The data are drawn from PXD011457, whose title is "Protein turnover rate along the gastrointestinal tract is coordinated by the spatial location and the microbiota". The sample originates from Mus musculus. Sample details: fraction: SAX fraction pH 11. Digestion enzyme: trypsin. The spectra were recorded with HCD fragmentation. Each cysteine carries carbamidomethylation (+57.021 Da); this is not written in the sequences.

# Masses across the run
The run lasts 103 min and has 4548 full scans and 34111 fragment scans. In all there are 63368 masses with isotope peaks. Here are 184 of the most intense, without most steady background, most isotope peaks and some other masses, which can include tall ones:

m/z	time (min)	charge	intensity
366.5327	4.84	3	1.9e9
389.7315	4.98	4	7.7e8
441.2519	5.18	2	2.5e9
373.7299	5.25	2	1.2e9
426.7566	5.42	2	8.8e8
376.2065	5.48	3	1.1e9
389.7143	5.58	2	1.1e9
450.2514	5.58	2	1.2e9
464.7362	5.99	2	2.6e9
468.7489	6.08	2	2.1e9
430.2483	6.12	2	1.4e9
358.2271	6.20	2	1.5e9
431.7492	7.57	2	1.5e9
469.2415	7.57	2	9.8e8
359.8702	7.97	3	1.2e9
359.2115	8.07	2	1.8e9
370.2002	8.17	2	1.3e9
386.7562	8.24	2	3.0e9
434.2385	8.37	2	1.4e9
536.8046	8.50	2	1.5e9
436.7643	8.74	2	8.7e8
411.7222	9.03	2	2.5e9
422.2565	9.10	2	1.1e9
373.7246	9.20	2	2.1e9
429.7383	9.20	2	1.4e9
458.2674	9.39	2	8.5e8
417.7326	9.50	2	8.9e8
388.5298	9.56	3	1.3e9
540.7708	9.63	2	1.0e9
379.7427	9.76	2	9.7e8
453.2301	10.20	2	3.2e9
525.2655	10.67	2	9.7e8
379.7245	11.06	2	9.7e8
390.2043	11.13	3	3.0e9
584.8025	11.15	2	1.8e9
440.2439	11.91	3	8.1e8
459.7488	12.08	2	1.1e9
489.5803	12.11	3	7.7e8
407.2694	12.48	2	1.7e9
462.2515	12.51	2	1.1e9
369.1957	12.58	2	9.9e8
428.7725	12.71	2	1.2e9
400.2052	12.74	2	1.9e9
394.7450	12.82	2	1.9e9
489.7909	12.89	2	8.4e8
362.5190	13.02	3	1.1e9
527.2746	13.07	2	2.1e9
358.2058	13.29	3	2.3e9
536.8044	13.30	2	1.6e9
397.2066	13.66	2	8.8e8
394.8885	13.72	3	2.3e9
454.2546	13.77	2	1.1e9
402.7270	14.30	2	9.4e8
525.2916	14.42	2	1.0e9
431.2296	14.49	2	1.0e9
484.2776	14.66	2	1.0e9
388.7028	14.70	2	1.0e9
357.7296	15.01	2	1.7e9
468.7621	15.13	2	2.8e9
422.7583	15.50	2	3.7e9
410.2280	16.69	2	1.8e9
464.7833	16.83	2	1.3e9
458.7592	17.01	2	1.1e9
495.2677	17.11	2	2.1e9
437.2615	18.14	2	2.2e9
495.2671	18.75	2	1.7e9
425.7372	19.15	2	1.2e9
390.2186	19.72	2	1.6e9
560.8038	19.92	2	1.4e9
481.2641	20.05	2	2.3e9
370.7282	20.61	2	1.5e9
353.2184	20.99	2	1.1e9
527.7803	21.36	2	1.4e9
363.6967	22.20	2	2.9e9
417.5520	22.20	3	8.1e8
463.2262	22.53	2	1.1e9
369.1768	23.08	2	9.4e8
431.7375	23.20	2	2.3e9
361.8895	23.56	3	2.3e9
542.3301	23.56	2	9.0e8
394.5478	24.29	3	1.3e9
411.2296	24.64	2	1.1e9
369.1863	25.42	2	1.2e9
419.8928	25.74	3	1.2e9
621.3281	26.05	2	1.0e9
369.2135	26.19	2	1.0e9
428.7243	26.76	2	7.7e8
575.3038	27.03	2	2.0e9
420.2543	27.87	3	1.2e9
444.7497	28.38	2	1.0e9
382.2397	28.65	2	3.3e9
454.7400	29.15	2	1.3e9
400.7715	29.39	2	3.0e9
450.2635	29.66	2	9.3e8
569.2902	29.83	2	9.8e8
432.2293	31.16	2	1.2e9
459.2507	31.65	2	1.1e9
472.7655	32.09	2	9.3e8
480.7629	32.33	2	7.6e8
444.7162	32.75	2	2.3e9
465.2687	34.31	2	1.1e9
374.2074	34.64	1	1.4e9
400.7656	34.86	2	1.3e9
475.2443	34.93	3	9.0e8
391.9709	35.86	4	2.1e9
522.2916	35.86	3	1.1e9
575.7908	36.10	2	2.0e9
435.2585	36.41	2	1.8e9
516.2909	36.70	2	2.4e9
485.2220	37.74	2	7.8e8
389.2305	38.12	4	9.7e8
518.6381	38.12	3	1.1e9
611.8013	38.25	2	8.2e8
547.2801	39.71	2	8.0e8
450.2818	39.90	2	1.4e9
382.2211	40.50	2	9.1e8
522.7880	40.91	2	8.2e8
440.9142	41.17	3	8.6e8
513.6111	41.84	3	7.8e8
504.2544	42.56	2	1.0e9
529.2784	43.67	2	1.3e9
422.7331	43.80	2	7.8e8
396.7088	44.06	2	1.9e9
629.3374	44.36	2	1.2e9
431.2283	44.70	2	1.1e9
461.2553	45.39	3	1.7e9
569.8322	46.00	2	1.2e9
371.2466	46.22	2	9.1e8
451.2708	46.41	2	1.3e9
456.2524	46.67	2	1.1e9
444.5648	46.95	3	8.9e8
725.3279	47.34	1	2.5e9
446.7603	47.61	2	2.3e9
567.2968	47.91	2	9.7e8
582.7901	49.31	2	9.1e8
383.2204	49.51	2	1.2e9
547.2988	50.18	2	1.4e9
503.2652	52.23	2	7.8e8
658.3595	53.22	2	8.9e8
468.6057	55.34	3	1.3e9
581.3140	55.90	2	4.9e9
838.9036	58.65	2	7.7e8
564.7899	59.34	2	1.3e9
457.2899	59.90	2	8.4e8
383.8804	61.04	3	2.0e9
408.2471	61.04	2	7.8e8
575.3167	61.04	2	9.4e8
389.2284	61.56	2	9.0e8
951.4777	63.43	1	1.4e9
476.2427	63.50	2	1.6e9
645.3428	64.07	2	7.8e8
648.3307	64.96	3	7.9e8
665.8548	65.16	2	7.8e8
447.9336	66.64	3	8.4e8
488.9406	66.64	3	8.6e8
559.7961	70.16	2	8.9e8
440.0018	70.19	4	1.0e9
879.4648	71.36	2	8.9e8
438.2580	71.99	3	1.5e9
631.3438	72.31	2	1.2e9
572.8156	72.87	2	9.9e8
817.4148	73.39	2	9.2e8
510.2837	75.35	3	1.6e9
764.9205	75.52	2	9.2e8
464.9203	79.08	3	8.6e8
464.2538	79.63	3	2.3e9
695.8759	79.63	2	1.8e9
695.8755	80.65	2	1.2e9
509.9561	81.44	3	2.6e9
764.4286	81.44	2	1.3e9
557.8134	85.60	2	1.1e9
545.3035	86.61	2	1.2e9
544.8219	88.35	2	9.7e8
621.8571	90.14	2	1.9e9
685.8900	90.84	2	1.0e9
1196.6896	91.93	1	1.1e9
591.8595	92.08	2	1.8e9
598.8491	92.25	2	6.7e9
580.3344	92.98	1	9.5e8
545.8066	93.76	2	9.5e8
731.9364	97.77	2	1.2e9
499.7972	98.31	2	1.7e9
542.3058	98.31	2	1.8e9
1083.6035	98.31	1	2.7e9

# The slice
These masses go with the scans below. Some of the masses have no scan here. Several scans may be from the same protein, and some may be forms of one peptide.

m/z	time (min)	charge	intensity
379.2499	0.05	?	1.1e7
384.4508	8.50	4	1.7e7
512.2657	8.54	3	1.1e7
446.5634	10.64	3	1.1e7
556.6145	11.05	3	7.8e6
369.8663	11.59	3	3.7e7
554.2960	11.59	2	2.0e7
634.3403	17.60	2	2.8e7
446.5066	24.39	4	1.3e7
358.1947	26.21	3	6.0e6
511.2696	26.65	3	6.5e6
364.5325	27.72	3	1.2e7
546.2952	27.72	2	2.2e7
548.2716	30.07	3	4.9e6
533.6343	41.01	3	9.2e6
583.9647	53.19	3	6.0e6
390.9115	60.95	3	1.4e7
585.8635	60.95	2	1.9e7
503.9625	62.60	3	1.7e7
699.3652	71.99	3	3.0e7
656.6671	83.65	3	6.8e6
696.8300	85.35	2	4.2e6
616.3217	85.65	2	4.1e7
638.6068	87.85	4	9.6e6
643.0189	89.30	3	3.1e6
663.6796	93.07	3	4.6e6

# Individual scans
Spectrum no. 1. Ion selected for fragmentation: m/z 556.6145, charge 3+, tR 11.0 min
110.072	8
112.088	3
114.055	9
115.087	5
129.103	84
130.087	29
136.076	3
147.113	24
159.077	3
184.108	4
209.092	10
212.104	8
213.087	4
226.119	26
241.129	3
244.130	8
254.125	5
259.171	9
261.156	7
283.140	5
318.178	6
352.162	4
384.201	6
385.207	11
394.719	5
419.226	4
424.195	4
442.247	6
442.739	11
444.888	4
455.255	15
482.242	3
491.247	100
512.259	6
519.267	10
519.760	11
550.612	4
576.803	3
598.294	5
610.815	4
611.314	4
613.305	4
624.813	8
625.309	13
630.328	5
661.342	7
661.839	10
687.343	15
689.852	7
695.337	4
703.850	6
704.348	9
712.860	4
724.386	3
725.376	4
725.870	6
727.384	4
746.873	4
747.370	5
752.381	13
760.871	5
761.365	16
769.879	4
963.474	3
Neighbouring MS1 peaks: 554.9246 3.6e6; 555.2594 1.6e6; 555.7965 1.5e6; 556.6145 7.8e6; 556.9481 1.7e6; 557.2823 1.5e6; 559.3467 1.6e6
Fragment ions: y1 +K at 147.113 | y2 +N at 261.156 | y3 +G at 318.178 | y4 +T at 419.226 | y6 +PN at 630.328 | y7 +G at 687.343 | b9++ at 491.247 | b10++ +G at 519.760 | b12++ +PN at 625.309 | b14++ +TG at 704.348 | b15++ +N at 761.365 | y1-H2O at 129.103 | y1-NH3 at 130.087 | y2-NH3 at 244.130 | y10-NH3++ at 519.267 | b9-H2O++ at 482.242 | b14-H2O++ at 695.337 | prec-H2O+++ at 550.612 | TG internal at 159.077 | PN-CO internal at 184.108 | PN internal at 212.104 | immonium R-NH3 at 112.088
Rank 1: [Carbamyl]-ANRGATRPNGPNTGNK, 0.35
Source protein: Ras-related protein Rab-5A (Rab5a, Q9CQD1), if the peptide is right

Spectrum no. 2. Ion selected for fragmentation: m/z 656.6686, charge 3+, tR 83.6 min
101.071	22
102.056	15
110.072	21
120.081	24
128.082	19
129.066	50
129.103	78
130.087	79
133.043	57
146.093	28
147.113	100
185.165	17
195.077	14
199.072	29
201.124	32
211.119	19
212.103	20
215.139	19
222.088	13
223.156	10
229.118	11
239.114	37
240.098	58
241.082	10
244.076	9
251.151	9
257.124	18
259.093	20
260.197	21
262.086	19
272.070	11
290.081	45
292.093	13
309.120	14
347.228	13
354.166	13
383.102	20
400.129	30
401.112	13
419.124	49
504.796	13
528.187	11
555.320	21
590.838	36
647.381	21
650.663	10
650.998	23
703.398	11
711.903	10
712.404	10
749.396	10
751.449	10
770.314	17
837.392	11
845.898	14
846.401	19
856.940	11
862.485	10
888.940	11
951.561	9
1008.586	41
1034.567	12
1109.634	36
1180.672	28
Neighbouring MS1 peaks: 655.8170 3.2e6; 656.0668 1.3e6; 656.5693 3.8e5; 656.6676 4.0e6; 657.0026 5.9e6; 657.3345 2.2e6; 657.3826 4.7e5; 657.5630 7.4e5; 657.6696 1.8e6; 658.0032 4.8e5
Fragment ions: y1 +K at 147.113 | y2 +L at 260.197 | y3 +S at 347.228 | y6 +RTF at 751.449 | y8 +TV at 951.561 | y9 +G at 1008.586 | y9++ at 504.796 | y10 +T at 1109.634 | y10++ at 555.320 | y11 +A at 1180.672 | y11++ at 590.838 | y12++ +L at 647.381 | y13++ +E at 711.903 | b2 +QQ at 257.124 | y1-H2O at 129.103 | y1-NH3 at 130.087 | b2-H2O at 239.114 | b2-NH3 at 240.098 | b3-NH3 at 400.129 | b4-H2O at 528.187 | b6-H2O at 770.314 | b15-H2O++ at 845.898 | a1 at 101.071 | prec-H2O+++ at 650.663 | prec-NH3+++ at 650.998 | TV internal at 201.124 | EE-H2O internal at 241.082 | EE internal at 259.093 | CE-CO internal at 262.086 | CE-H2O internal at 272.070 | CE internal at 290.081 | CEE-H2O internal at 401.112 | CEE internal at 419.124 | immonium E at 102.056 | immonium F at 120.081 | immonium C(cam) at 133.043 | y13++ iso1 at 712.404 | b15-H2O++ iso1 at 846.401
Rank 1: QQCEELATGTVRTFSLK, 0.99
Source protein: Sorting nexin-4 (Snx4, Q91YJ2)

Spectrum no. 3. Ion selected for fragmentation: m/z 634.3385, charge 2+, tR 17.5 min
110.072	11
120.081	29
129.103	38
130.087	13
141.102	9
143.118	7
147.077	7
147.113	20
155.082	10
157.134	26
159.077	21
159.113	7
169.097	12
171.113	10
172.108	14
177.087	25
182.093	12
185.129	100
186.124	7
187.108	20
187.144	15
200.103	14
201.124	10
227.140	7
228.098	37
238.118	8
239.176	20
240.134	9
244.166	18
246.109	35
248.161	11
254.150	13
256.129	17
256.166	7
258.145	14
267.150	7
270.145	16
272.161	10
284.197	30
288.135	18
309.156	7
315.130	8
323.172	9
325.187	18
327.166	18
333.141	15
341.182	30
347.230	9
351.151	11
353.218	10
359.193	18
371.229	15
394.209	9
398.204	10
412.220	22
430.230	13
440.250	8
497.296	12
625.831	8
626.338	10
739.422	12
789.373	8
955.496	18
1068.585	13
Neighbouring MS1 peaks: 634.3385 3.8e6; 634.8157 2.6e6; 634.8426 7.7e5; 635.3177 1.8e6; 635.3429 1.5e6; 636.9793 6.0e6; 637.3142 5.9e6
Fragment ions: y1 +K at 147.113 | y4 +GRH at 497.296 | y5 +E at 626.338 | y6 +I at 739.422 | y8 +SE at 955.496 | y9 +L at 1068.585 | b2 +QA at 200.103 | y1-H2O at 129.103 | y1-NH3 at 130.087 | b2-H2O at 182.093 | a2 at 172.108 | prec-NH3++ at 625.831 | immonium H at 110.072
Rank 1: QALSEIEGRHK, 0.90
Source protein: Syntaxin-3 (Stx3, Q64704)

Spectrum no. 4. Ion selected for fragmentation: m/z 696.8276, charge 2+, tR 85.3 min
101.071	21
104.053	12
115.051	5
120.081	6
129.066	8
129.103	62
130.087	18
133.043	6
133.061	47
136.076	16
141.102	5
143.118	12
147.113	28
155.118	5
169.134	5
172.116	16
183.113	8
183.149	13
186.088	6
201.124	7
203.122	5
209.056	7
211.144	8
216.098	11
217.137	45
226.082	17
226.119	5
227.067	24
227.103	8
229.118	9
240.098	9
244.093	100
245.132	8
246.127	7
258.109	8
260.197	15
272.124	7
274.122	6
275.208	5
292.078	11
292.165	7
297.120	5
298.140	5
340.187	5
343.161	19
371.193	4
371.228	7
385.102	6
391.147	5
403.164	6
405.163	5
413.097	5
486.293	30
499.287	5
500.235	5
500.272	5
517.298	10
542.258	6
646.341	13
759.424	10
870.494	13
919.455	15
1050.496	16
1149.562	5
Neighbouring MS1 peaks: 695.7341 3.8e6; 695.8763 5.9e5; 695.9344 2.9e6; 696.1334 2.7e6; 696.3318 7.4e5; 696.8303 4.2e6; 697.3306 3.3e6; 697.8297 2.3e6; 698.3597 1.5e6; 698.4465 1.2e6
Fragment ions: y1 +K at 147.113 | y2 +I at 260.197 | y4 +QE at 517.298 | y5 +E at 646.341 | y6 +I at 759.424 | y7 +C at 919.455 | y8 +M at 1050.496 | y9 +V at 1149.562 | b2 +DQ at 244.093 | b3 +V at 343.161 | y1-H2O at 129.103 | y1-NH3 at 130.087 | y3-H2O at 371.228 | y4-H2O at 499.287 | y4-NH3 at 500.272 | b2-H2O at 226.082 | b2-NH3 at 227.067 | a2 at 216.098 | IEQ internal at 371.193 | VMC internal at 391.147 | CIE internal at 403.164 | MCI internal at 405.163 | IEQE internal at 500.235 | immonium Q at 101.071 | immonium M at 104.053 | immonium C(cam) at 133.043
Rank 1: DQVMCIEQEIK, 0.99
Source protein: Signal transducer and activator of transcription 1 (Stat1, P42225)

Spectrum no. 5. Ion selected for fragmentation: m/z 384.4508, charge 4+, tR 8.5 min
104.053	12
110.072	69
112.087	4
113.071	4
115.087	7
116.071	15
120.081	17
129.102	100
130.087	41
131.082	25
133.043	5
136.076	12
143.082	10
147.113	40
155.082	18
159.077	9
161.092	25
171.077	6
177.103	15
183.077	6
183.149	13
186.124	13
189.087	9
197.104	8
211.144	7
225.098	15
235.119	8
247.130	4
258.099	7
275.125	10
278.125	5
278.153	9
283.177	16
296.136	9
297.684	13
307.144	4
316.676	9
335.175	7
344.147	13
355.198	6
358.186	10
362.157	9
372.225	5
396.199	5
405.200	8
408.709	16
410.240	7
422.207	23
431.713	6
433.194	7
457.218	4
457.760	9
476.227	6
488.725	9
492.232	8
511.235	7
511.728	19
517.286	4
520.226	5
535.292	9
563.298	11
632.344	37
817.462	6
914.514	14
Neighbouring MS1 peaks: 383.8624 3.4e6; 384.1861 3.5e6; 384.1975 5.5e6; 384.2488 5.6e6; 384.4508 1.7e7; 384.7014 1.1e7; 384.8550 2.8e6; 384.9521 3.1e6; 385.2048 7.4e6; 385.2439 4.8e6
Fragment ions: y1 +K at 147.113 | y2 +M at 278.153 | y3 +G at 335.175 | y4 +S at 422.207 | y5 +L at 535.292 | y6 +P at 632.344 | y6++ at 316.676 | y8 +GK at 817.462 | y9 +P at 914.514 | y9++ at 457.760 | b2 +TS at 189.087 | y1-H2O at 129.102 | y1-NH3 at 130.087 | y5-H2O at 517.286 | b2-H2O at 171.077 | a2 at 161.092 | ASH-H2O internal at 278.125 | PGK internal at 283.177 | ASH internal at 296.136 | SHH-H2O internal at 344.147 | PLSG internal at 355.198 | SHH internal at 362.157 | ASHH internal at 433.194 | immonium M at 104.053 | immonium H at 110.072
Rank 1: TSASHHPGKPLSGMK, 0.99
Source protein: Ubiquinone biosynthesis O-methyltransferase, mitochondrial (Coq3, Q8BMS4)

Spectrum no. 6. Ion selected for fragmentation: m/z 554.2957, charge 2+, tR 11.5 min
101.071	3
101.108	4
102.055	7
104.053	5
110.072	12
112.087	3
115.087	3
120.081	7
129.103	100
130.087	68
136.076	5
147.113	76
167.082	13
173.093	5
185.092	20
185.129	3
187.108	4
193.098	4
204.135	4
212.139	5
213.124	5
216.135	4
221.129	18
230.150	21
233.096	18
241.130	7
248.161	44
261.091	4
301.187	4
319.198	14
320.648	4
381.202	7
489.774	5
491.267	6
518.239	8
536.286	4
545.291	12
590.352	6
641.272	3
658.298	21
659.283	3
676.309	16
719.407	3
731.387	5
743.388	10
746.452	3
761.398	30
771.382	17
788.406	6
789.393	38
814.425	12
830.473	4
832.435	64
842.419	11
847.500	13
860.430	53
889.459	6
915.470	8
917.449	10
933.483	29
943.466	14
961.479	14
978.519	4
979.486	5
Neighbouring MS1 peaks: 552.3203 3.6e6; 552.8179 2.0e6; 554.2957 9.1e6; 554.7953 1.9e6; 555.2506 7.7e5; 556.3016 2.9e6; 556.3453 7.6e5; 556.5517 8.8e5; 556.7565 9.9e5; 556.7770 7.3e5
Fragment ions: y1 +K at 147.113 | y2 +T at 248.161 | y3 +A at 319.198 | y6 +TGL at 590.352 | y7 +R at 746.452 | y8 +T at 847.500 | y9++ +M at 489.774 | b2 +EM at 261.091 | b4 +TR at 518.239 | b6 +TG at 676.309 | b7 +L at 789.393 | b8 +A at 860.430 | b9 +T at 961.479 | y1-H2O at 129.103 | y1-NH3 at 130.087 | y2-H2O at 230.150 | y3-H2O at 301.187 | y8-NH3 at 830.473 | b6-H2O at 658.298 | b6-NH3 at 659.283 | b7-H2O at 771.382 | b8-H2O at 842.419 | b9-H2O at 943.466 | a1 at 102.055 | a2 at 233.096 | a7 at 761.398 | a8 at 832.435 | a9 at 933.483 | prec-H2O++ at 545.291 | AT internal at 173.093 | LA internal at 185.129 | immonium K at 101.108 | immonium M at 104.053 | immonium R-NH3 at 112.087
Rank 1: EMTRTGLATK, 0.99
Source protein: Tight junction protein 2 (Tjp2, Q9Z0U1)

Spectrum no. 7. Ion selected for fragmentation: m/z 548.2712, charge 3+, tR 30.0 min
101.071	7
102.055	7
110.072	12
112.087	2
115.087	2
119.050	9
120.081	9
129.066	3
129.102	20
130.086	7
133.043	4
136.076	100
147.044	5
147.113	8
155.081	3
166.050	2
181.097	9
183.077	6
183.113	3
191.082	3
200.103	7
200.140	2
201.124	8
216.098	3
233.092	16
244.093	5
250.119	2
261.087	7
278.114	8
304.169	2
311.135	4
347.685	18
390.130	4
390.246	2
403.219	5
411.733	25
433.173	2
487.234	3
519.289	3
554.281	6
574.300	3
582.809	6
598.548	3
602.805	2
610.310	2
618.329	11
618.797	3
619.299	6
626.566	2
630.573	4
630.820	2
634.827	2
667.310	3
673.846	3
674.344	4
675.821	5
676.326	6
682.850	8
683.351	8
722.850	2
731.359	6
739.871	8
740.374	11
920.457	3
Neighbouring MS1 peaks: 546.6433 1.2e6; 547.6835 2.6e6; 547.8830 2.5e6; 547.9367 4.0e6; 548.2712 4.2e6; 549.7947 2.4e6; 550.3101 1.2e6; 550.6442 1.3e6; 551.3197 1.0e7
Fragment ions: y1 +K at 147.113 | y3 +RS at 390.246 | y4 +E at 519.289 | y6++ +FR at 411.733 | y9++ +QVD at 582.809 | y10++ +A at 618.329 | y11++ +E at 682.850 | y12++ +N at 739.871 | b2 +YN at 278.114 | y1-H2O at 129.102 | y1-NH3 at 130.086 | y6-NH3++ at 403.219 | y7-NH3 at 920.457 | y9-NH3++ at 574.300 | y11-H2O++ at 673.846 | y12-NH3++ at 731.359 | b2-NH3 at 261.087 | b3-NH3 at 390.130 | a2 at 250.119 | AQ internal at 200.103 | NE-CO internal at 216.098 | NE internal at 244.093 | immonium Q at 101.071 | immonium E at 102.055 | immonium R-NH3 at 112.087 | immonium F at 120.081 | immonium Y at 136.076 | y11-H2O++ iso1 at 674.344 | y11++ iso1 at 683.351 | y12++ iso1 at 740.374
Rank 1: YNEAQVDFRERSK isolated at M+1, 0.99
Source protein: Syntaxin-3 (Stx3, Q64704)

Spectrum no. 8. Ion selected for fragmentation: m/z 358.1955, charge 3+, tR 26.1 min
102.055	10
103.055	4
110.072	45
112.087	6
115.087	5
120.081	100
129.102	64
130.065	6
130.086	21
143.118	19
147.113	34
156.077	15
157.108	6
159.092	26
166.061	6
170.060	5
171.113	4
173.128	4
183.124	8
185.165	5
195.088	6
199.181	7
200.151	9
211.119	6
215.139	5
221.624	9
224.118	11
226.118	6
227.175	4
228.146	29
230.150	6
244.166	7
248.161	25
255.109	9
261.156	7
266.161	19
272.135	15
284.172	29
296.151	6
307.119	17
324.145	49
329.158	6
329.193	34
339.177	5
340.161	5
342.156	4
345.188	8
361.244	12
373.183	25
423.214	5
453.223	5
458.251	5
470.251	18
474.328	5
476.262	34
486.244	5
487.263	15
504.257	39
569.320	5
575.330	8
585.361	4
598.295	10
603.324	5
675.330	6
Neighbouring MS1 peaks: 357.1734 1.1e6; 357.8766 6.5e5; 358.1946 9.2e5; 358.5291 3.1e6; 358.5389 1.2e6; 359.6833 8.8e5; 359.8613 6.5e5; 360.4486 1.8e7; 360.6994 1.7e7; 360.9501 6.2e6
Fragment ions: y1 +K at 147.113 | y2 +H at 284.172 | y3 +W at 470.251 | y4 +V at 569.320 | b2 +RA at 228.146 | b4 +EF at 504.257 | b5 +V at 603.324 | y1-H2O at 129.102 | y1-NH3 at 130.086 | y2-H2O at 266.161 | y3-NH3 at 453.223 | b2-NH3 at 211.119 | b3-H2O at 339.177 | b3-NH3 at 340.161 | b4-H2O at 486.244 | a2 at 200.151 | a3 at 329.193 | a4 at 476.262 | a5 at 575.330 | WH-CO internal at 296.151 | WH internal at 324.145 | VWH internal at 423.214 | immonium E at 102.055 | immonium H at 110.072 | immonium R-NH3 at 112.087 | immonium F at 120.081 | immonium W at 159.092
Rank 1: RAEFVWHK, 0.99
Source protein: Sorting nexin-4 (Snx4, Q91YJ2)

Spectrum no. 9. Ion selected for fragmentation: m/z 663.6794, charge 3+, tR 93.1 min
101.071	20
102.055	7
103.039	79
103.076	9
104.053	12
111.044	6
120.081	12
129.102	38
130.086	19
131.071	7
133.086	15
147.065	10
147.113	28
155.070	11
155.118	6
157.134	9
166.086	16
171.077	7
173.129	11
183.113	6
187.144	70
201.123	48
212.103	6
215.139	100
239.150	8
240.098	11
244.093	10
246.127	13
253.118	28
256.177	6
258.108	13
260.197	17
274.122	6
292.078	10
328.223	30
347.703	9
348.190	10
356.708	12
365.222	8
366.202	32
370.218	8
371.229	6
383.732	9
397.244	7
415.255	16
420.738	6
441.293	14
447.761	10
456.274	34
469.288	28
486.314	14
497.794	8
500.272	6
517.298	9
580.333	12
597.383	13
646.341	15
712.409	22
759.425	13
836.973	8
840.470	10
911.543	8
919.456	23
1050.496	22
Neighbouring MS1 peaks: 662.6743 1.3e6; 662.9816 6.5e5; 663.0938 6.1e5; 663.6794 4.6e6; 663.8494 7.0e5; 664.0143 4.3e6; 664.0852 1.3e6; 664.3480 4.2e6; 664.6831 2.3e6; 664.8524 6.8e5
Compared with scan 4, this peptide measures about 596.38 Da heavier. The peaks in common include scan 4's y1, y2, y4, y5, y6, y7 and y8. Shifted by that mass: that scan's b2 to 840.470 (b7 here).
Fragment ions: y1 +K at 147.113 | y2 +I at 260.197 | y4 +QE at 517.298 | y5 +E at 646.341 | y6 +I at 759.425 | y7 +C at 919.456 | y8 +M at 1050.496 | b2 +VR at 256.177 | b3 +N at 370.218 | b4 +V at 469.288 | b5 +K at 597.383 | b6 +D at 712.409 | b6++ at 356.708 | b7 +Q at 840.470 | b7++ at 420.738 | y1-H2O at 129.102 | y1-NH3 at 130.086 | y3-H2O at 371.229 | y4-NH3 at 500.272 | b2-NH3 at 239.150 | b2-NH3++ at 120.081 | b6-H2O++ at 347.703 | a4 at 441.293 | immonium Q at 101.071 | immonium E at 102.055 | immonium M at 104.053
Rank 1: VRNVKDQVMCIEQEIK, 0.99
Source protein: Signal transducer and activator of transcription 1 (Stat1, P42225)

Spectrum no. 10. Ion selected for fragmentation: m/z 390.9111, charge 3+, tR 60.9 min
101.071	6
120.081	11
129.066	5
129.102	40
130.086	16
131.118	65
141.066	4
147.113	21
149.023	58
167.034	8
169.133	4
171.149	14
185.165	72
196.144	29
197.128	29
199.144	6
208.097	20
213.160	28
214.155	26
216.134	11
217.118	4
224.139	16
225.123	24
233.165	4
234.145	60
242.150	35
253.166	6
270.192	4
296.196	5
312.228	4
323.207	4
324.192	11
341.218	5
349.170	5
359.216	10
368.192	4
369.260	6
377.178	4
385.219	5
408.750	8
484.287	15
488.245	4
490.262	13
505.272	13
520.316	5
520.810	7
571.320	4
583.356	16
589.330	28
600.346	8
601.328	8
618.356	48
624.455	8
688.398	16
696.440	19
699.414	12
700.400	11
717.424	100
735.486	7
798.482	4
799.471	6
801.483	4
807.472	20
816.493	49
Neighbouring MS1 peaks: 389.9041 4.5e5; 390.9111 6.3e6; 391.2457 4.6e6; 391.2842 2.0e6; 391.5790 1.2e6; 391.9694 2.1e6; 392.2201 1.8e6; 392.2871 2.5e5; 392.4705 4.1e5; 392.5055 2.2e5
Fragment ions: y1 +K at 147.113 | y2 +S at 234.145 | y3 +D at 349.170 | y4 +R at 505.272 | y5 +L at 618.356 | y6 +V at 717.424 | y6++ at 359.216 | y7 +V at 816.493 | y7++ at 408.750 | b2 +LQ at 242.150 | y1-H2O at 129.102 | y1-NH3 at 130.086 | y2-H2O at 216.134 | y2-NH3 at 217.118 | y4-NH3 at 488.245 | y5-H2O at 600.346 | y5-NH3 at 601.328 | y6-H2O at 699.414 | y6-NH3 at 700.400 | y7-H2O at 798.482 | y7-NH3 at 799.471 | y9-H2O++ at 520.316 | y9-NH3++ at 520.810 | b2-H2O at 224.139 | b2-NH3 at 225.123 | a2 at 214.155 | VV-CO internal at 171.149 | LV-CO internal at 185.165 | VV internal at 199.144 | LV internal at 213.160 | LR internal at 270.192 | LVV internal at 312.228 | QLV internal at 341.218 | VLR internal at 369.260 | LRD internal at 385.219 | VLRD internal at 484.287 | immonium Q at 101.071
Rank 1: LQLVVLRDSK, 0.99
Source protein: Tight junction protein 2 (Tjp2, Q9Z0U1)

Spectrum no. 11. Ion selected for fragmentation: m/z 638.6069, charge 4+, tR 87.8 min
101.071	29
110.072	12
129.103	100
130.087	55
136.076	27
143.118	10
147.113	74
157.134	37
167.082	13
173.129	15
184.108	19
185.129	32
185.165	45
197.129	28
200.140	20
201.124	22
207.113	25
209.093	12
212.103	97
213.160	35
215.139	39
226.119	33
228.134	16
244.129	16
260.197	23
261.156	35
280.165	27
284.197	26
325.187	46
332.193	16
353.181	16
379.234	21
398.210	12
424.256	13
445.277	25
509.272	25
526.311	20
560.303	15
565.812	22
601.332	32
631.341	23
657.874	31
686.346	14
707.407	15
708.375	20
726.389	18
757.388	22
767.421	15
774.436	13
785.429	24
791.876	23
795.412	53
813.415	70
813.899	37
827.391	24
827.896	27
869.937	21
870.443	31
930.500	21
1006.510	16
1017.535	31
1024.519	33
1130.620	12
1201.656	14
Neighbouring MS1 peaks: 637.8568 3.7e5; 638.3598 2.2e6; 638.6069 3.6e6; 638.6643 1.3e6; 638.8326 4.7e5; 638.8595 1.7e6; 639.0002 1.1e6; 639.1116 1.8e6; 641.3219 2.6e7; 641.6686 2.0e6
Fragment ions: y1 +K at 147.113 | y2 +N at 261.156 | y3 +A at 332.193 | y4 +L at 445.277 | y5 +D at 560.303 | y6 +A at 631.341 | y9 +GNK at 930.500 | y10 +S at 1017.535 | y10++ at 509.272 | y11 +L at 1130.620 | y11++ at 565.812 | y12 +A at 1201.656 | y12++ at 601.332 | y13++ +I at 657.874 | y14++ +V at 707.407 | b6 at 726.389 | b7 +S at 813.415 | b9 +PN at 1024.519 | y1-H2O at 129.103 | y1-NH3 at 130.087 | y2-NH3 at 244.129 | b3-H2O at 353.181 | b6-H2O at 708.375 | b7-H2O at 795.412 | b7-H2O++ at 398.210 | b9-H2O at 1006.510 | a2 at 215.139 | a7 at 785.429 | IA-CO internal at 157.134 | LS-CO internal at 173.129 | PN-CO internal at 184.108 | IA internal at 185.129 | IV-CO internal at 185.165 | KA internal at 200.140 | LS internal at 201.124 | PN internal at 212.103 | IV internal at 213.160 | NI internal at 228.134 | VIA internal at 284.197 | PNI internal at 325.187 | PNIV internal at 424.256 | LQRQ internal at 526.311 | immonium Q at 101.071
Rank 1: ELQRQASPNIVIALSGNKADLANK isolated at M+1, 0.99
Source protein: Ras-related protein Rab-5A (Rab5a, Q9CQD1)

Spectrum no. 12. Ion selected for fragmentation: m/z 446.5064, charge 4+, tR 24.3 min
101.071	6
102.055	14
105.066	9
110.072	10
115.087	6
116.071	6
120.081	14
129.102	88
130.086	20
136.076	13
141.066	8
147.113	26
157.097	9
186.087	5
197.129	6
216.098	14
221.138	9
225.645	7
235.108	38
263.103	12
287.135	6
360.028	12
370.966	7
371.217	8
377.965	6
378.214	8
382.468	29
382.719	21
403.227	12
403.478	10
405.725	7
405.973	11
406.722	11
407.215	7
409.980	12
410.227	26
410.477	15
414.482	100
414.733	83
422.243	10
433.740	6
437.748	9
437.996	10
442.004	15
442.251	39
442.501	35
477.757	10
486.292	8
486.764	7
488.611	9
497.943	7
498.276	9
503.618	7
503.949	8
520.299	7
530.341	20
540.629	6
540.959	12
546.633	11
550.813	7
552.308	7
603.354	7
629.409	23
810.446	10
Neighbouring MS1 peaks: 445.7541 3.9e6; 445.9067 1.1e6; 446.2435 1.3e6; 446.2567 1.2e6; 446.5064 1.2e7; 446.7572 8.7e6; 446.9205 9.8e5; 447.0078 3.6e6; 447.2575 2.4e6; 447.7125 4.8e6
Fragment ions: no assignments
Rank 1: none found

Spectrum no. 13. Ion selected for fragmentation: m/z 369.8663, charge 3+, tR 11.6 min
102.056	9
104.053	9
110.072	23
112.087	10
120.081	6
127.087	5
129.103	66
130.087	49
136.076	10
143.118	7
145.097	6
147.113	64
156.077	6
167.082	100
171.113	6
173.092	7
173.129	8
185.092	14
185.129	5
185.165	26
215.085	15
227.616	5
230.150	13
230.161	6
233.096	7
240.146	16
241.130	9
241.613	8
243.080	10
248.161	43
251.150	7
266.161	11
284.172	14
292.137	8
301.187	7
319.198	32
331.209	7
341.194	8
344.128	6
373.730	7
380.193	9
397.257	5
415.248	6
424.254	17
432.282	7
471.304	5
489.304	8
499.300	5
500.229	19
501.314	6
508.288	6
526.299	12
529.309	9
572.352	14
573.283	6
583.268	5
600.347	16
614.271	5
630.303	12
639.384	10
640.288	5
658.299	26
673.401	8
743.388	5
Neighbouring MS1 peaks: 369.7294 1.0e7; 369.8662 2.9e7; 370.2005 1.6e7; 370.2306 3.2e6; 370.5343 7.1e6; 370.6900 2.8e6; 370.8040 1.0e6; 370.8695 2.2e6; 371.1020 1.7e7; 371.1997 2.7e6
The same neutral mass as scan 6, at another charge and at about the same time. Recurring here: that scan's y1, y2 and y3.
Fragment ions: y1 +K at 147.113 | y2 +T at 248.161 | y3 +A at 319.198 | y4 +L at 432.282 | y5 +G at 489.304 | y7++ +RT at 373.730 | y8++ +T at 424.254 | y1-H2O at 129.103 | y1-NH3 at 130.087 | y2-H2O at 230.150 | y3-H2O at 301.187 | b2-H2O at 243.080 | b3-H2O at 344.128 | b4-H2O at 500.229 | b6-H2O at 658.299 | a1 at 102.056 | a2 at 233.096 | immonium M at 104.053 | immonium R-NH3 at 112.087
Rank 1: EMTRTGLATK, 0.99
Source protein: Tight junction protein 2 (Tjp2, Q9Z0U1)

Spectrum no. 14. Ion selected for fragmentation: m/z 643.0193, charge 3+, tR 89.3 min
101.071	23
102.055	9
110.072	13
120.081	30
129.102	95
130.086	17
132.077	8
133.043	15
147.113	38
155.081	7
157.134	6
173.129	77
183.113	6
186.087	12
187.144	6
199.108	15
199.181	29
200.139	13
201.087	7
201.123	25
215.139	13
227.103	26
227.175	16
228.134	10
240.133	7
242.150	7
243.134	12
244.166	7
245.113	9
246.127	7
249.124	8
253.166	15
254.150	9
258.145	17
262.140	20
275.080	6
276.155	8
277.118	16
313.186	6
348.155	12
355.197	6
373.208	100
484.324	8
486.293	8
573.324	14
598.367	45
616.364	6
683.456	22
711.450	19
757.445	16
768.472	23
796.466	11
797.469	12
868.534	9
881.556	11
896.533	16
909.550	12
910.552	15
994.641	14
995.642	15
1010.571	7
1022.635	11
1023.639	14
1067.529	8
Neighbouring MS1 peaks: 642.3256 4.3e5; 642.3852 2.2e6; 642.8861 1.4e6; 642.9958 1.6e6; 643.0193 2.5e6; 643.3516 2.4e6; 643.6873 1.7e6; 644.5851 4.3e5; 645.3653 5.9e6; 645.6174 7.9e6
Fragment ions: y1 +K at 147.113 | y2 +E at 276.155 | y3 +P at 373.208 | y4 +L at 486.293 | y5 +S at 573.324 | y7 +IA at 757.445 | b4 at 484.324 | b5 +N at 598.367 | b6 +L at 711.450 | b7 +G at 768.472 | b8 +Q at 896.533 | b9 +N at 1010.571 | y1-H2O at 129.102 | y1-NH3 at 130.086 | y2-H2O at 258.145 | y3-H2O at 355.197 | b2-NH3 at 253.166 | a6 at 683.456 | a8 at 868.534 | immonium Q at 101.071 | immonium E at 102.055 | immonium C(cam) at 133.043
Rank 1: LRTLNLGQNCIASLPEK, 0.99
Source protein: Volume-regulated anion channel subunit LRRC8D (Lrrc8d, Q8BGR2)

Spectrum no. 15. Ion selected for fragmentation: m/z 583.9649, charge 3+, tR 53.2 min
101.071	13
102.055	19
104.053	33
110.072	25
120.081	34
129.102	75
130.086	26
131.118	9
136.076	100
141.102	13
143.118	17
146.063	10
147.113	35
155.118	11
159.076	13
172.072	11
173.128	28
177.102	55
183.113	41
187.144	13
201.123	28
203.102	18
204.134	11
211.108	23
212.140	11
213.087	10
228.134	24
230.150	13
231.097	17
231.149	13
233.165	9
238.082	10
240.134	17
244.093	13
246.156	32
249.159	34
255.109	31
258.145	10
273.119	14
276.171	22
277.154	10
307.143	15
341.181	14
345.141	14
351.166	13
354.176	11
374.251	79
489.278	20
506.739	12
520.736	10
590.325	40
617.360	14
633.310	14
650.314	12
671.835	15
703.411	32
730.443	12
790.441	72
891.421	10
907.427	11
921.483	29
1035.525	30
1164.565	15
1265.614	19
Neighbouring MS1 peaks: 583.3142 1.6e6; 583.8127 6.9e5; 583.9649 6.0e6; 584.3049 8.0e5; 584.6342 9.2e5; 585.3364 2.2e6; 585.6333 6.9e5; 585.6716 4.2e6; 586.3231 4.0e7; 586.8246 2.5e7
Fragment ions: y1 +K at 147.113 | y3 +AR at 374.251 | y4 +D at 489.278 | y5 +T at 590.325 | y6 +L at 703.411 | y7 +S at 790.441 | y8 +M at 921.483 | y9 +N at 1035.525 | y10 +E at 1164.565 | y11 +T at 1265.614 | y11++ at 633.310 | b2 +IN at 228.134 | y1-H2O at 129.102 | y1-NH3 at 130.086 | b2-NH3 at 211.108 | GTV-H2O internal at 240.134 | NGT-H2O internal at 255.109 | GTV internal at 258.145 | NGT internal at 273.119 | TEN internal at 345.141 | immonium E at 102.055 | immonium M at 104.053
Rank 1: INGTVTENMSLTDARK, 0.99
Source protein: Tight junction protein 2 (Tjp2, Q9Z0U1)

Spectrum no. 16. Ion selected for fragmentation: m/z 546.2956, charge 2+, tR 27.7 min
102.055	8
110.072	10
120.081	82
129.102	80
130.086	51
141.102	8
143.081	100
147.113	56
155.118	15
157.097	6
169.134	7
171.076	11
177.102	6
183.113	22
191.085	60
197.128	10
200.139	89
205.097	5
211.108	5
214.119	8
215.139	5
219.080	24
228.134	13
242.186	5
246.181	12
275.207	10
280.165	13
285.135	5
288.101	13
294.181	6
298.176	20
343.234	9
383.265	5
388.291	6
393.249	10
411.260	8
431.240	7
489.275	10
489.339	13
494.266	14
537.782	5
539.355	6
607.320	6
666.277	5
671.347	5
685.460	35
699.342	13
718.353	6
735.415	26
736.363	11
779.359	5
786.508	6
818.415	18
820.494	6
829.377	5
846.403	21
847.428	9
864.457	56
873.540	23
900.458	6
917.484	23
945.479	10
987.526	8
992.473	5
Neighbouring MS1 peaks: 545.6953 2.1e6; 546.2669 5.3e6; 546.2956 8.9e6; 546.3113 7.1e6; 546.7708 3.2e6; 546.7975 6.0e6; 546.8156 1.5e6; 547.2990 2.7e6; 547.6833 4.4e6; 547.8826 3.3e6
Fragment ions: y1 +K at 147.113 | y2 +V at 246.181 | y3 +F at 393.249 | y6 +GRE at 735.415 | y7 +E at 864.457 | y8++ +L at 489.275 | b2 +NL at 228.134 | b6 at 699.342 | b7 +F at 846.403 | b8 +V at 945.479 | y1-H2O at 129.102 | y1-NH3 at 130.086 | y7-NH3 at 847.428 | b2-NH3 at 211.108 | b7-NH3 at 829.377 | a2 at 200.139 | a6 at 671.347 | a7 at 818.415 | a8 at 917.484 | prec-NH3++ at 537.782 | immonium E at 102.055 | immonium F at 120.081
Rank 1: NLEGREFVK, 0.99
Source protein: Sorting nexin-4 (Snx4, Q91YJ2)
Another precursor seems to contribute: SMSTPVTLKK [z=2] - b2 at 219.080 | y2 at 275.207 | y3 at 388.291 | y4 at 489.339 | y6 at 685.460 | y7 at 786.508 | y8 at 873.540

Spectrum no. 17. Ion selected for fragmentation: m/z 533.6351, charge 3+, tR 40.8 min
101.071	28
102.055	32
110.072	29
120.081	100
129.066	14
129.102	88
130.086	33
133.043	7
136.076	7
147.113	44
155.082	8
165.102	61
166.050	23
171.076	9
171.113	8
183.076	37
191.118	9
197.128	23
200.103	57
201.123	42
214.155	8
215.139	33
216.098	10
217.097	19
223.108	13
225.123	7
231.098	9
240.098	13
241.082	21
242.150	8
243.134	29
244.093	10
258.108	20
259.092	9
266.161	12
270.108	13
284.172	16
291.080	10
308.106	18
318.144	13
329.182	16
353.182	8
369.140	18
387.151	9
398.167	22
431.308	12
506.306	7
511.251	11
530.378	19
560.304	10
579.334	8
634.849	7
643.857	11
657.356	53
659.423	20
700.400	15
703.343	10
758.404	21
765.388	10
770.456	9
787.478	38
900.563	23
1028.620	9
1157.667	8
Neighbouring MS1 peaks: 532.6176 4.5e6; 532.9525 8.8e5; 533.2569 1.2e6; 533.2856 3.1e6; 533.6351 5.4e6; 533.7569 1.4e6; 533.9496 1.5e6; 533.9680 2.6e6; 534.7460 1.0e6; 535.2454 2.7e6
Fragment ions: y1 +K at 147.113 | y3 +RK at 431.308 | y4 +V at 530.378 | y5 +E at 659.423 | y6 +Q at 787.478 | y7 +L at 900.563 | y8 +Q at 1028.620 | y9 +E at 1157.667 | y9++ at 579.334 | y10++ +E at 643.857 | y11++ +L at 700.400 | b2 +AQ at 200.103 | y1-H2O at 129.102 | y1-NH3 at 130.086 | y6-NH3 at 770.456 | y8-NH3++ at 506.306 | y10-H2O++ at 634.849 | b2-NH3 at 183.076 | EEQ-H2O internal at 369.140 | EEQ internal at 387.151 | immonium Q at 101.071 | immonium E at 102.055
Rank 1: AQLEEQLQEVRKK, 0.99
Source protein: Epidermal growth factor receptor substrate 15 (Eps15, P42567)

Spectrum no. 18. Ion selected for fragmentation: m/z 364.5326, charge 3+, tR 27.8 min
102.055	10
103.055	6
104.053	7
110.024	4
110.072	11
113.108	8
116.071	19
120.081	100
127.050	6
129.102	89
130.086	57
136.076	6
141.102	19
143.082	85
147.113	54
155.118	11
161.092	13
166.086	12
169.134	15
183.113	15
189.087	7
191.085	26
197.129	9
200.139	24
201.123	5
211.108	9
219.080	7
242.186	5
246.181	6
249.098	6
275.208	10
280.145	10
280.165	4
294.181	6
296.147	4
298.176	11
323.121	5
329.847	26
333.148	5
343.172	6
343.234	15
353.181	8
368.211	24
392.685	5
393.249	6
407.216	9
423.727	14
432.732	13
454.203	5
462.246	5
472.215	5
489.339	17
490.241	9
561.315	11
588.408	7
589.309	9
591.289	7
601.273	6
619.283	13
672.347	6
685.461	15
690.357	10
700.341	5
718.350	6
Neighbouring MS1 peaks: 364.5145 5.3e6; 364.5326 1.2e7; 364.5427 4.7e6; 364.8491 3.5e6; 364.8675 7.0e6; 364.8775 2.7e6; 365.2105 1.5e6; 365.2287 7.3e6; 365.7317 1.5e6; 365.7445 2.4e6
The same neutral mass as scan 16, at another charge and at about the same time. The peaks in common include scan 16's y1, y2 and y3.
Fragment ions: y1 +K at 147.113 | y2 +V at 246.181 | y3 +F at 393.249 | y3++ at 197.129 | y6++ +GRE at 368.211 | y7++ +E at 432.732 | y1-H2O at 129.102 | y1-NH3 at 130.086 | y7-H2O++ at 423.727 | b2-NH3 at 211.108 | a2 at 200.139 | EGR internal at 343.172 | EGRE internal at 472.215 | GREF internal at 490.241 | immonium E at 102.055 | immonium F at 120.081
Rank 1: NLEGREFVK, 0.99
Source protein: Sorting nexin-4 (Snx4, Q91YJ2)

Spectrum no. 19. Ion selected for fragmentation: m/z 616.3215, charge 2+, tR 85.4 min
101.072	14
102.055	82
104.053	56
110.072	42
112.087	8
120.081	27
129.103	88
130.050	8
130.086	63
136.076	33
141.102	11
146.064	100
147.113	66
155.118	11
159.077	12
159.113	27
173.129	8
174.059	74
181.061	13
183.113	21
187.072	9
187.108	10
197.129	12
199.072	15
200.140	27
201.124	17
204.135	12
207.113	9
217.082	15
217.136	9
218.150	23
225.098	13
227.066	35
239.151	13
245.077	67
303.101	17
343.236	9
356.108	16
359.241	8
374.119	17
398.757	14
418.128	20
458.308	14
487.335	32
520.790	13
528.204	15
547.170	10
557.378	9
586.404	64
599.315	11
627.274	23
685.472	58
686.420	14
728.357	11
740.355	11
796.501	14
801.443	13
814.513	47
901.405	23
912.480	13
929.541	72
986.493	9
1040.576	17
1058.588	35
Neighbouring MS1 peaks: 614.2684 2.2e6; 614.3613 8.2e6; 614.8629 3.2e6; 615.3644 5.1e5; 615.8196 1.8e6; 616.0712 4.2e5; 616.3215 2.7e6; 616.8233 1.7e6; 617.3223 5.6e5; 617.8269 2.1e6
Fragment ions: y1 +K at 147.113 | y2 +A at 218.150 | y4 +RI at 487.335 | y5 +V at 586.404 | y6 +V at 685.472 | y6++ at 343.236 | y7 +E at 814.513 | y8 +D at 929.541 | y9 +E at 1058.588 | b1 +[Acetyl]-M at 174.059 | b2 +E at 303.101 | b3 +D at 418.128 | b4 +E at 547.170 | b7 +VVR at 901.405 | y1-H2O at 129.103 | y1-NH3 at 130.086 | y2-H2O at 200.140 | y2-NH3 at 201.124 | y7-H2O at 796.501 | y7-H2O++ at 398.757 | y9-H2O at 1040.576 | y9-H2O++ at 520.790 | a1 at 146.064 | ED-CO internal at 217.082 | ED-H2O internal at 227.066 | ED internal at 245.077 | EDE-H2O internal at 356.108 | EDE internal at 374.119 | immonium E at 102.055 | immonium M at 104.053 | immonium R-NH3 at 112.087
Rank 1: [Acetyl]-MEDEVVRIAK, 0.99
Source protein: Transcription elongation factor A protein 1 (Tcea1, P10711)

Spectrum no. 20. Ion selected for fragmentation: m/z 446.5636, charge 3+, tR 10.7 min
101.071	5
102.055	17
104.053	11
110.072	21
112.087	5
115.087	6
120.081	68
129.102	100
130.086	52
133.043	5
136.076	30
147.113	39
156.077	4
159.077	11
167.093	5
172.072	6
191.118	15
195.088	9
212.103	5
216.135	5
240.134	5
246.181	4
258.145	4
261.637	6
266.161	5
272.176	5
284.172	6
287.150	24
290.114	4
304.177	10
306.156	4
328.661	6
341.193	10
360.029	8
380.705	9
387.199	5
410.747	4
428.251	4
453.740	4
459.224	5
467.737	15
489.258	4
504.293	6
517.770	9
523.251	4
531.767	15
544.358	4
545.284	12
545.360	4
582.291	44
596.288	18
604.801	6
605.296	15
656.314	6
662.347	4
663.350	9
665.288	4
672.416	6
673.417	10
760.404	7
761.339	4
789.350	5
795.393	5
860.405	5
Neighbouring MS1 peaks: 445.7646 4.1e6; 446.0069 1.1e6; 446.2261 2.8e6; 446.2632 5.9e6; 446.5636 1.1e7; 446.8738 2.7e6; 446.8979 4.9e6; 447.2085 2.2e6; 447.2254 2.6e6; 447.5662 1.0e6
Fragment ions: y1 +K at 147.113 | y3++ +GE at 167.093 | b2 +FR at 304.177 | b4 +VT at 504.293 | b7++ +CNR at 467.737 | b9++ +AG at 531.767 | b10++ +E at 596.288 | y1-H2O at 129.102 | y1-NH3 at 130.086 | y2-H2O at 258.145 | b2-NH3 at 287.150 | b6-NH3 at 761.339 | b7-NH3++ at 459.224 | b9-NH3++ at 523.251 | immonium E at 102.055 | immonium R-NH3 at 112.087 | immonium F at 120.081 | immonium C(cam) at 133.043
Rank 1: FRVTCNRAGEK, 0.99
Source protein: tRNA (guanine(6)-N(2))-methyltransferase THUMP3 (Thumpd3, P97770)
Another precursor seems to contribute: SKGNYDEGFGHK [z=3] - b2 at 216.135 | y2 at 284.172 | y3 at 341.193 | b4 at 387.199 | y5 at 545.284 | b6 at 665.288 | y7 at 789.350

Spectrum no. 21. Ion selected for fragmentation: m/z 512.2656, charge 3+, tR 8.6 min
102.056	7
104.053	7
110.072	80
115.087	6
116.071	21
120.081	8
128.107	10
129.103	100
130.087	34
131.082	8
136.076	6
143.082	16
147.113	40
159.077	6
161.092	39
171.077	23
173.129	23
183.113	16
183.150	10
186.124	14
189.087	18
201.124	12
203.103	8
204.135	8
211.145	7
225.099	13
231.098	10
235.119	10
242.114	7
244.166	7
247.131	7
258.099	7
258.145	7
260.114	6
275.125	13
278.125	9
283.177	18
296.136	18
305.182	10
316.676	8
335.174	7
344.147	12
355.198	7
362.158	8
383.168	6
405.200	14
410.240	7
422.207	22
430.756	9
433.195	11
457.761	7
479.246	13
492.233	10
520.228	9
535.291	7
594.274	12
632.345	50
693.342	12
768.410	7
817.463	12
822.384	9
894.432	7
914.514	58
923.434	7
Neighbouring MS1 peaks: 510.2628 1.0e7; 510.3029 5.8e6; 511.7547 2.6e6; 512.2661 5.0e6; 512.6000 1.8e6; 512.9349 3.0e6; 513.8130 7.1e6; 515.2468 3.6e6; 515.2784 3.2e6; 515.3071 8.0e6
Same neutral mass as scan 5, at another charge and at about the same time. The peaks in common include scan 5's y3, y4, y5, y6, y6++, y8, y9 and y9++.
Fragment ions: y1 +K at 147.113 | y3 +GM at 335.174 | y4 +S at 422.207 | y5 +L at 535.291 | y6 +P at 632.345 | y6++ at 316.676 | y8 +GK at 817.463 | y9 +P at 914.514 | y9++ at 457.761 | b2 +TS at 189.087 | y1-H2O at 129.103 | y1-NH3 at 130.087 | b2-H2O at 171.077 | b3-H2O at 242.114 | a2 at 161.092 | SA-CO internal at 131.082 | SA internal at 159.077 | LS-CO internal at 173.129 | LS-H2O internal at 183.113 | PL-CO internal at 183.150 | GK internal at 186.124 | LS internal at 201.124 | PL internal at 211.145 | SH internal at 225.099 | HP internal at 235.119 | HH-CO internal at 247.131 | LSG internal at 258.145 | HH internal at 275.125 | ASH-H2O internal at 278.125 | PGK internal at 283.177 | ASH internal at 296.136 | SHH-H2O internal at 344.147 | PLSG internal at 355.198 | SHH internal at 362.158 | SASH internal at 383.168 | ASHH internal at 433.195 | immonium M at 104.053 | immonium H at 110.072
Rank 1: TSASHHPGKPLSGMK, 0.99
Source protein: Ubiquinone biosynthesis O-methyltransferase, mitochondrial (Coq3, Q8BMS4)

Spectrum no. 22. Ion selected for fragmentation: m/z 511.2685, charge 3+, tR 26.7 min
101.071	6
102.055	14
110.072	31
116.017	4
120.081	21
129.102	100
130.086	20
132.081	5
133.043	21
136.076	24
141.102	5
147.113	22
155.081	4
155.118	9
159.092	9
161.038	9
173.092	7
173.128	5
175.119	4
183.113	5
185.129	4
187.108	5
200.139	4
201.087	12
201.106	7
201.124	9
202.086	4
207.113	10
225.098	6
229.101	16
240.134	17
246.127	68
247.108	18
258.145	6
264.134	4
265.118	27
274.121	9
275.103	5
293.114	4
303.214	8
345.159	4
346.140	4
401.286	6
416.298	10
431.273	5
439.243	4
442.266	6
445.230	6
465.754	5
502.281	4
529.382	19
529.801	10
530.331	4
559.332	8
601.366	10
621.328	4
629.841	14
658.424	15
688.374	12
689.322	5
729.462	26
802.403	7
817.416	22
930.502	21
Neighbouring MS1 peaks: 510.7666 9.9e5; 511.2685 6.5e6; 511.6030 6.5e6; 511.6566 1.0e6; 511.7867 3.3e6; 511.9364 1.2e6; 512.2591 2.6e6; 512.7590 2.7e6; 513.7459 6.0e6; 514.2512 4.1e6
Fragment ions: y1 +K at 147.113 | y2 +R at 303.214 | y3 +Q at 431.273 | y4 +Q at 559.332 | y5 +E at 688.374 | y6 +E at 817.416 | y7 +L at 930.502 | y7++ at 465.754 | y8++ +K at 529.801 | y10++ +AE at 629.841 | b2 +CL at 274.121 | b3 +A at 345.159 | y1-H2O at 129.102 | y1-NH3 at 130.086 | y10-NH3++ at 621.328 | a1 at 133.043 | a2 at 246.127 | LAEK internal at 442.266 | immonium Q at 101.071 | immonium E at 102.055
Rank 1: CLAEKLEEQQRK, 0.99
Source protein: Beta-1,3-galactosyl-O-glycosyl-glycoprotein beta-1,6-N-acetylglucosaminyltransferase 4 (Gcnt4, E9Q649)

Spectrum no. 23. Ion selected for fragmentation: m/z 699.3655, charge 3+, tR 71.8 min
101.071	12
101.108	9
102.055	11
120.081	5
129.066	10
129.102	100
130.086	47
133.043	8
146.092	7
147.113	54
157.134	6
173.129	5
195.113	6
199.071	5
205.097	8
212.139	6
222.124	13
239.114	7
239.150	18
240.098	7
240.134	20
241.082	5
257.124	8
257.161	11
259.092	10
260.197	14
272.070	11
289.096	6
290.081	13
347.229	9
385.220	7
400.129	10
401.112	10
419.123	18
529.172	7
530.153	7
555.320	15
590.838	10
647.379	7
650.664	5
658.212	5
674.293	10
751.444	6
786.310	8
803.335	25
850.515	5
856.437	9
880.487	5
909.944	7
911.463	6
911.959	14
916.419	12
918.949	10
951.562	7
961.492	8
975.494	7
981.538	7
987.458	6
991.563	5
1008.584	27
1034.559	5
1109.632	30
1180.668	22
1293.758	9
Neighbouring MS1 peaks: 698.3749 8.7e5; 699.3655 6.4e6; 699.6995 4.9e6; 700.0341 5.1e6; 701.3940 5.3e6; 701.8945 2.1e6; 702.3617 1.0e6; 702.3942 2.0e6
Against scan 2, the neutral mass is about 128.09 Da heavier. The peaks in common include that scan's y6, y8, y9, y10, y10++, y11, y11++ and y12++. Shifted by that mass: scan 2's b2 to 385.220 (b3 here).
Fragment ions: y1 +K at 147.113 | y2 +L at 260.197 | y3 +S at 347.229 | y6 +RTF at 751.444 | y7 +V at 850.515 | y8 +T at 951.562 | y9 +G at 1008.584 | y10 +T at 1109.632 | y10++ at 555.320 | y11 +A at 1180.668 | y11++ at 590.838 | y12 +L at 1293.758 | y12++ at 647.379 | y15++ +CEE at 856.437 | b2 +KQ at 257.161 | b3 +Q at 385.220 | b5 +CE at 674.293 | b6 +E at 803.335 | b7 +L at 916.419 | b8 +A at 987.458 | b16++ at 918.949 | b17++ +L at 975.494 | y1-H2O at 129.102 | y1-NH3 at 130.086 | y9-NH3 at 991.563 | y16-H2O++ at 911.463 | y16-NH3++ at 911.959 | b2-H2O at 239.150 | b2-NH3 at 240.134 | b2-H2O++ at 120.081 | b6-NH3 at 786.310 | b16-H2O++ at 909.944 | a1 at 101.108 | EE-H2O internal at 241.082 | QQ internal at 257.124 | EE internal at 259.092 | CE-H2O internal at 272.070 | QC internal at 289.096 | CE internal at 290.081 | CEE-H2O internal at 401.112 | CEE internal at 419.123 | immonium Q at 101.071 | immonium E at 102.055 | immonium C(cam) at 133.043
Rank 1: KQQCEELATGTVRTFSLK, 0.99
Source protein: Sorting nexin-4 (Snx4, Q91YJ2)

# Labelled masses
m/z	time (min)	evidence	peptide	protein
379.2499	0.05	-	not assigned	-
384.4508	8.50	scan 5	TSASHHPGKPLSGMK	Coq3
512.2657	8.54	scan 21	TSASHHPGKPLSGMK	Coq3
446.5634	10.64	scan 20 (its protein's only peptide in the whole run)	FRVTCNRAGEK	Thumpd3 (rests on one peptide)
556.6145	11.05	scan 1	[Carbamyl]-ANRGATRPNGPNTGNK (only a guess)	Rab5a, if the peptide is right
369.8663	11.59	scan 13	EMTRTGLATK	Tjp2
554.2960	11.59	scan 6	EMTRTGLATK	Tjp2
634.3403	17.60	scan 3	QALSEIEGRHK	Stx3
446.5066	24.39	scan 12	not assigned	-
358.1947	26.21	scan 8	RAEFVWHK	Snx4
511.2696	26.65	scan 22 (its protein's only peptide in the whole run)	CLAEKLEEQQRK	Gcnt4 (rests on one peptide)
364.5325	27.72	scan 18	NLEGREFVK	Snx4
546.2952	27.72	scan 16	NLEGREFVK	Snx4
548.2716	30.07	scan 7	YNEAQVDFRERSK isolated at M+1	Stx3
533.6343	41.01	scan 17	AQLEEQLQEVRKK	Eps15
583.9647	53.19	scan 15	INGTVTENMSLTDARK	Tjp2
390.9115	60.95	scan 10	LQLVVLRDSK	Tjp2
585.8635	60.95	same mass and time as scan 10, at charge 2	LQLVVLRDSK	Tjp2
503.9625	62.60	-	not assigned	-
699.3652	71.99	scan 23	KQQCEELATGTVRTFSLK	Snx4
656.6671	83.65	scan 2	QQCEELATGTVRTFSLK	Snx4
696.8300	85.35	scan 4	DQVMCIEQEIK	Stat1
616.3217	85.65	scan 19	[Acetyl]-MEDEVVRIAK	Tcea1
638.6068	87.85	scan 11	ELQRQASPNIVIALSGNKADLANK isolated at M+1	Rab5a
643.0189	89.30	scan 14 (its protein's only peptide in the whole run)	LRTLNLGQNCIASLPEK	Lrrc8d (rests on one peptide)
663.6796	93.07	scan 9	VRNVKDQVMCIEQEIK	Stat1

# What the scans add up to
- Scans 2, 8, 16, 18 and 23: 4 peptides of Sorting nexin-4 (Snx4, Q91YJ2). These scans cover residues 133-140, 339-356 and 393-401 of its 450 residues.
- Scans 3 and 7: 2 peptides of Syntaxin-3 (Stx3, Q64704). These scans cover residues 134-146 and 189-199 of its 289 residues.
- Scans 4 and 9: 2 peptides of Signal transducer and activator of transcription 1 (Stat1, P42225). These scans cover residues 146-161 of its 749 residues.
- Scans 6, 10, 13 and 15: 3 peptides of Tight junction protein 2 (Tjp2, Q9Z0U1). These scans cover residues 311-320, 333-348 and 357-366 of its 1167 residues.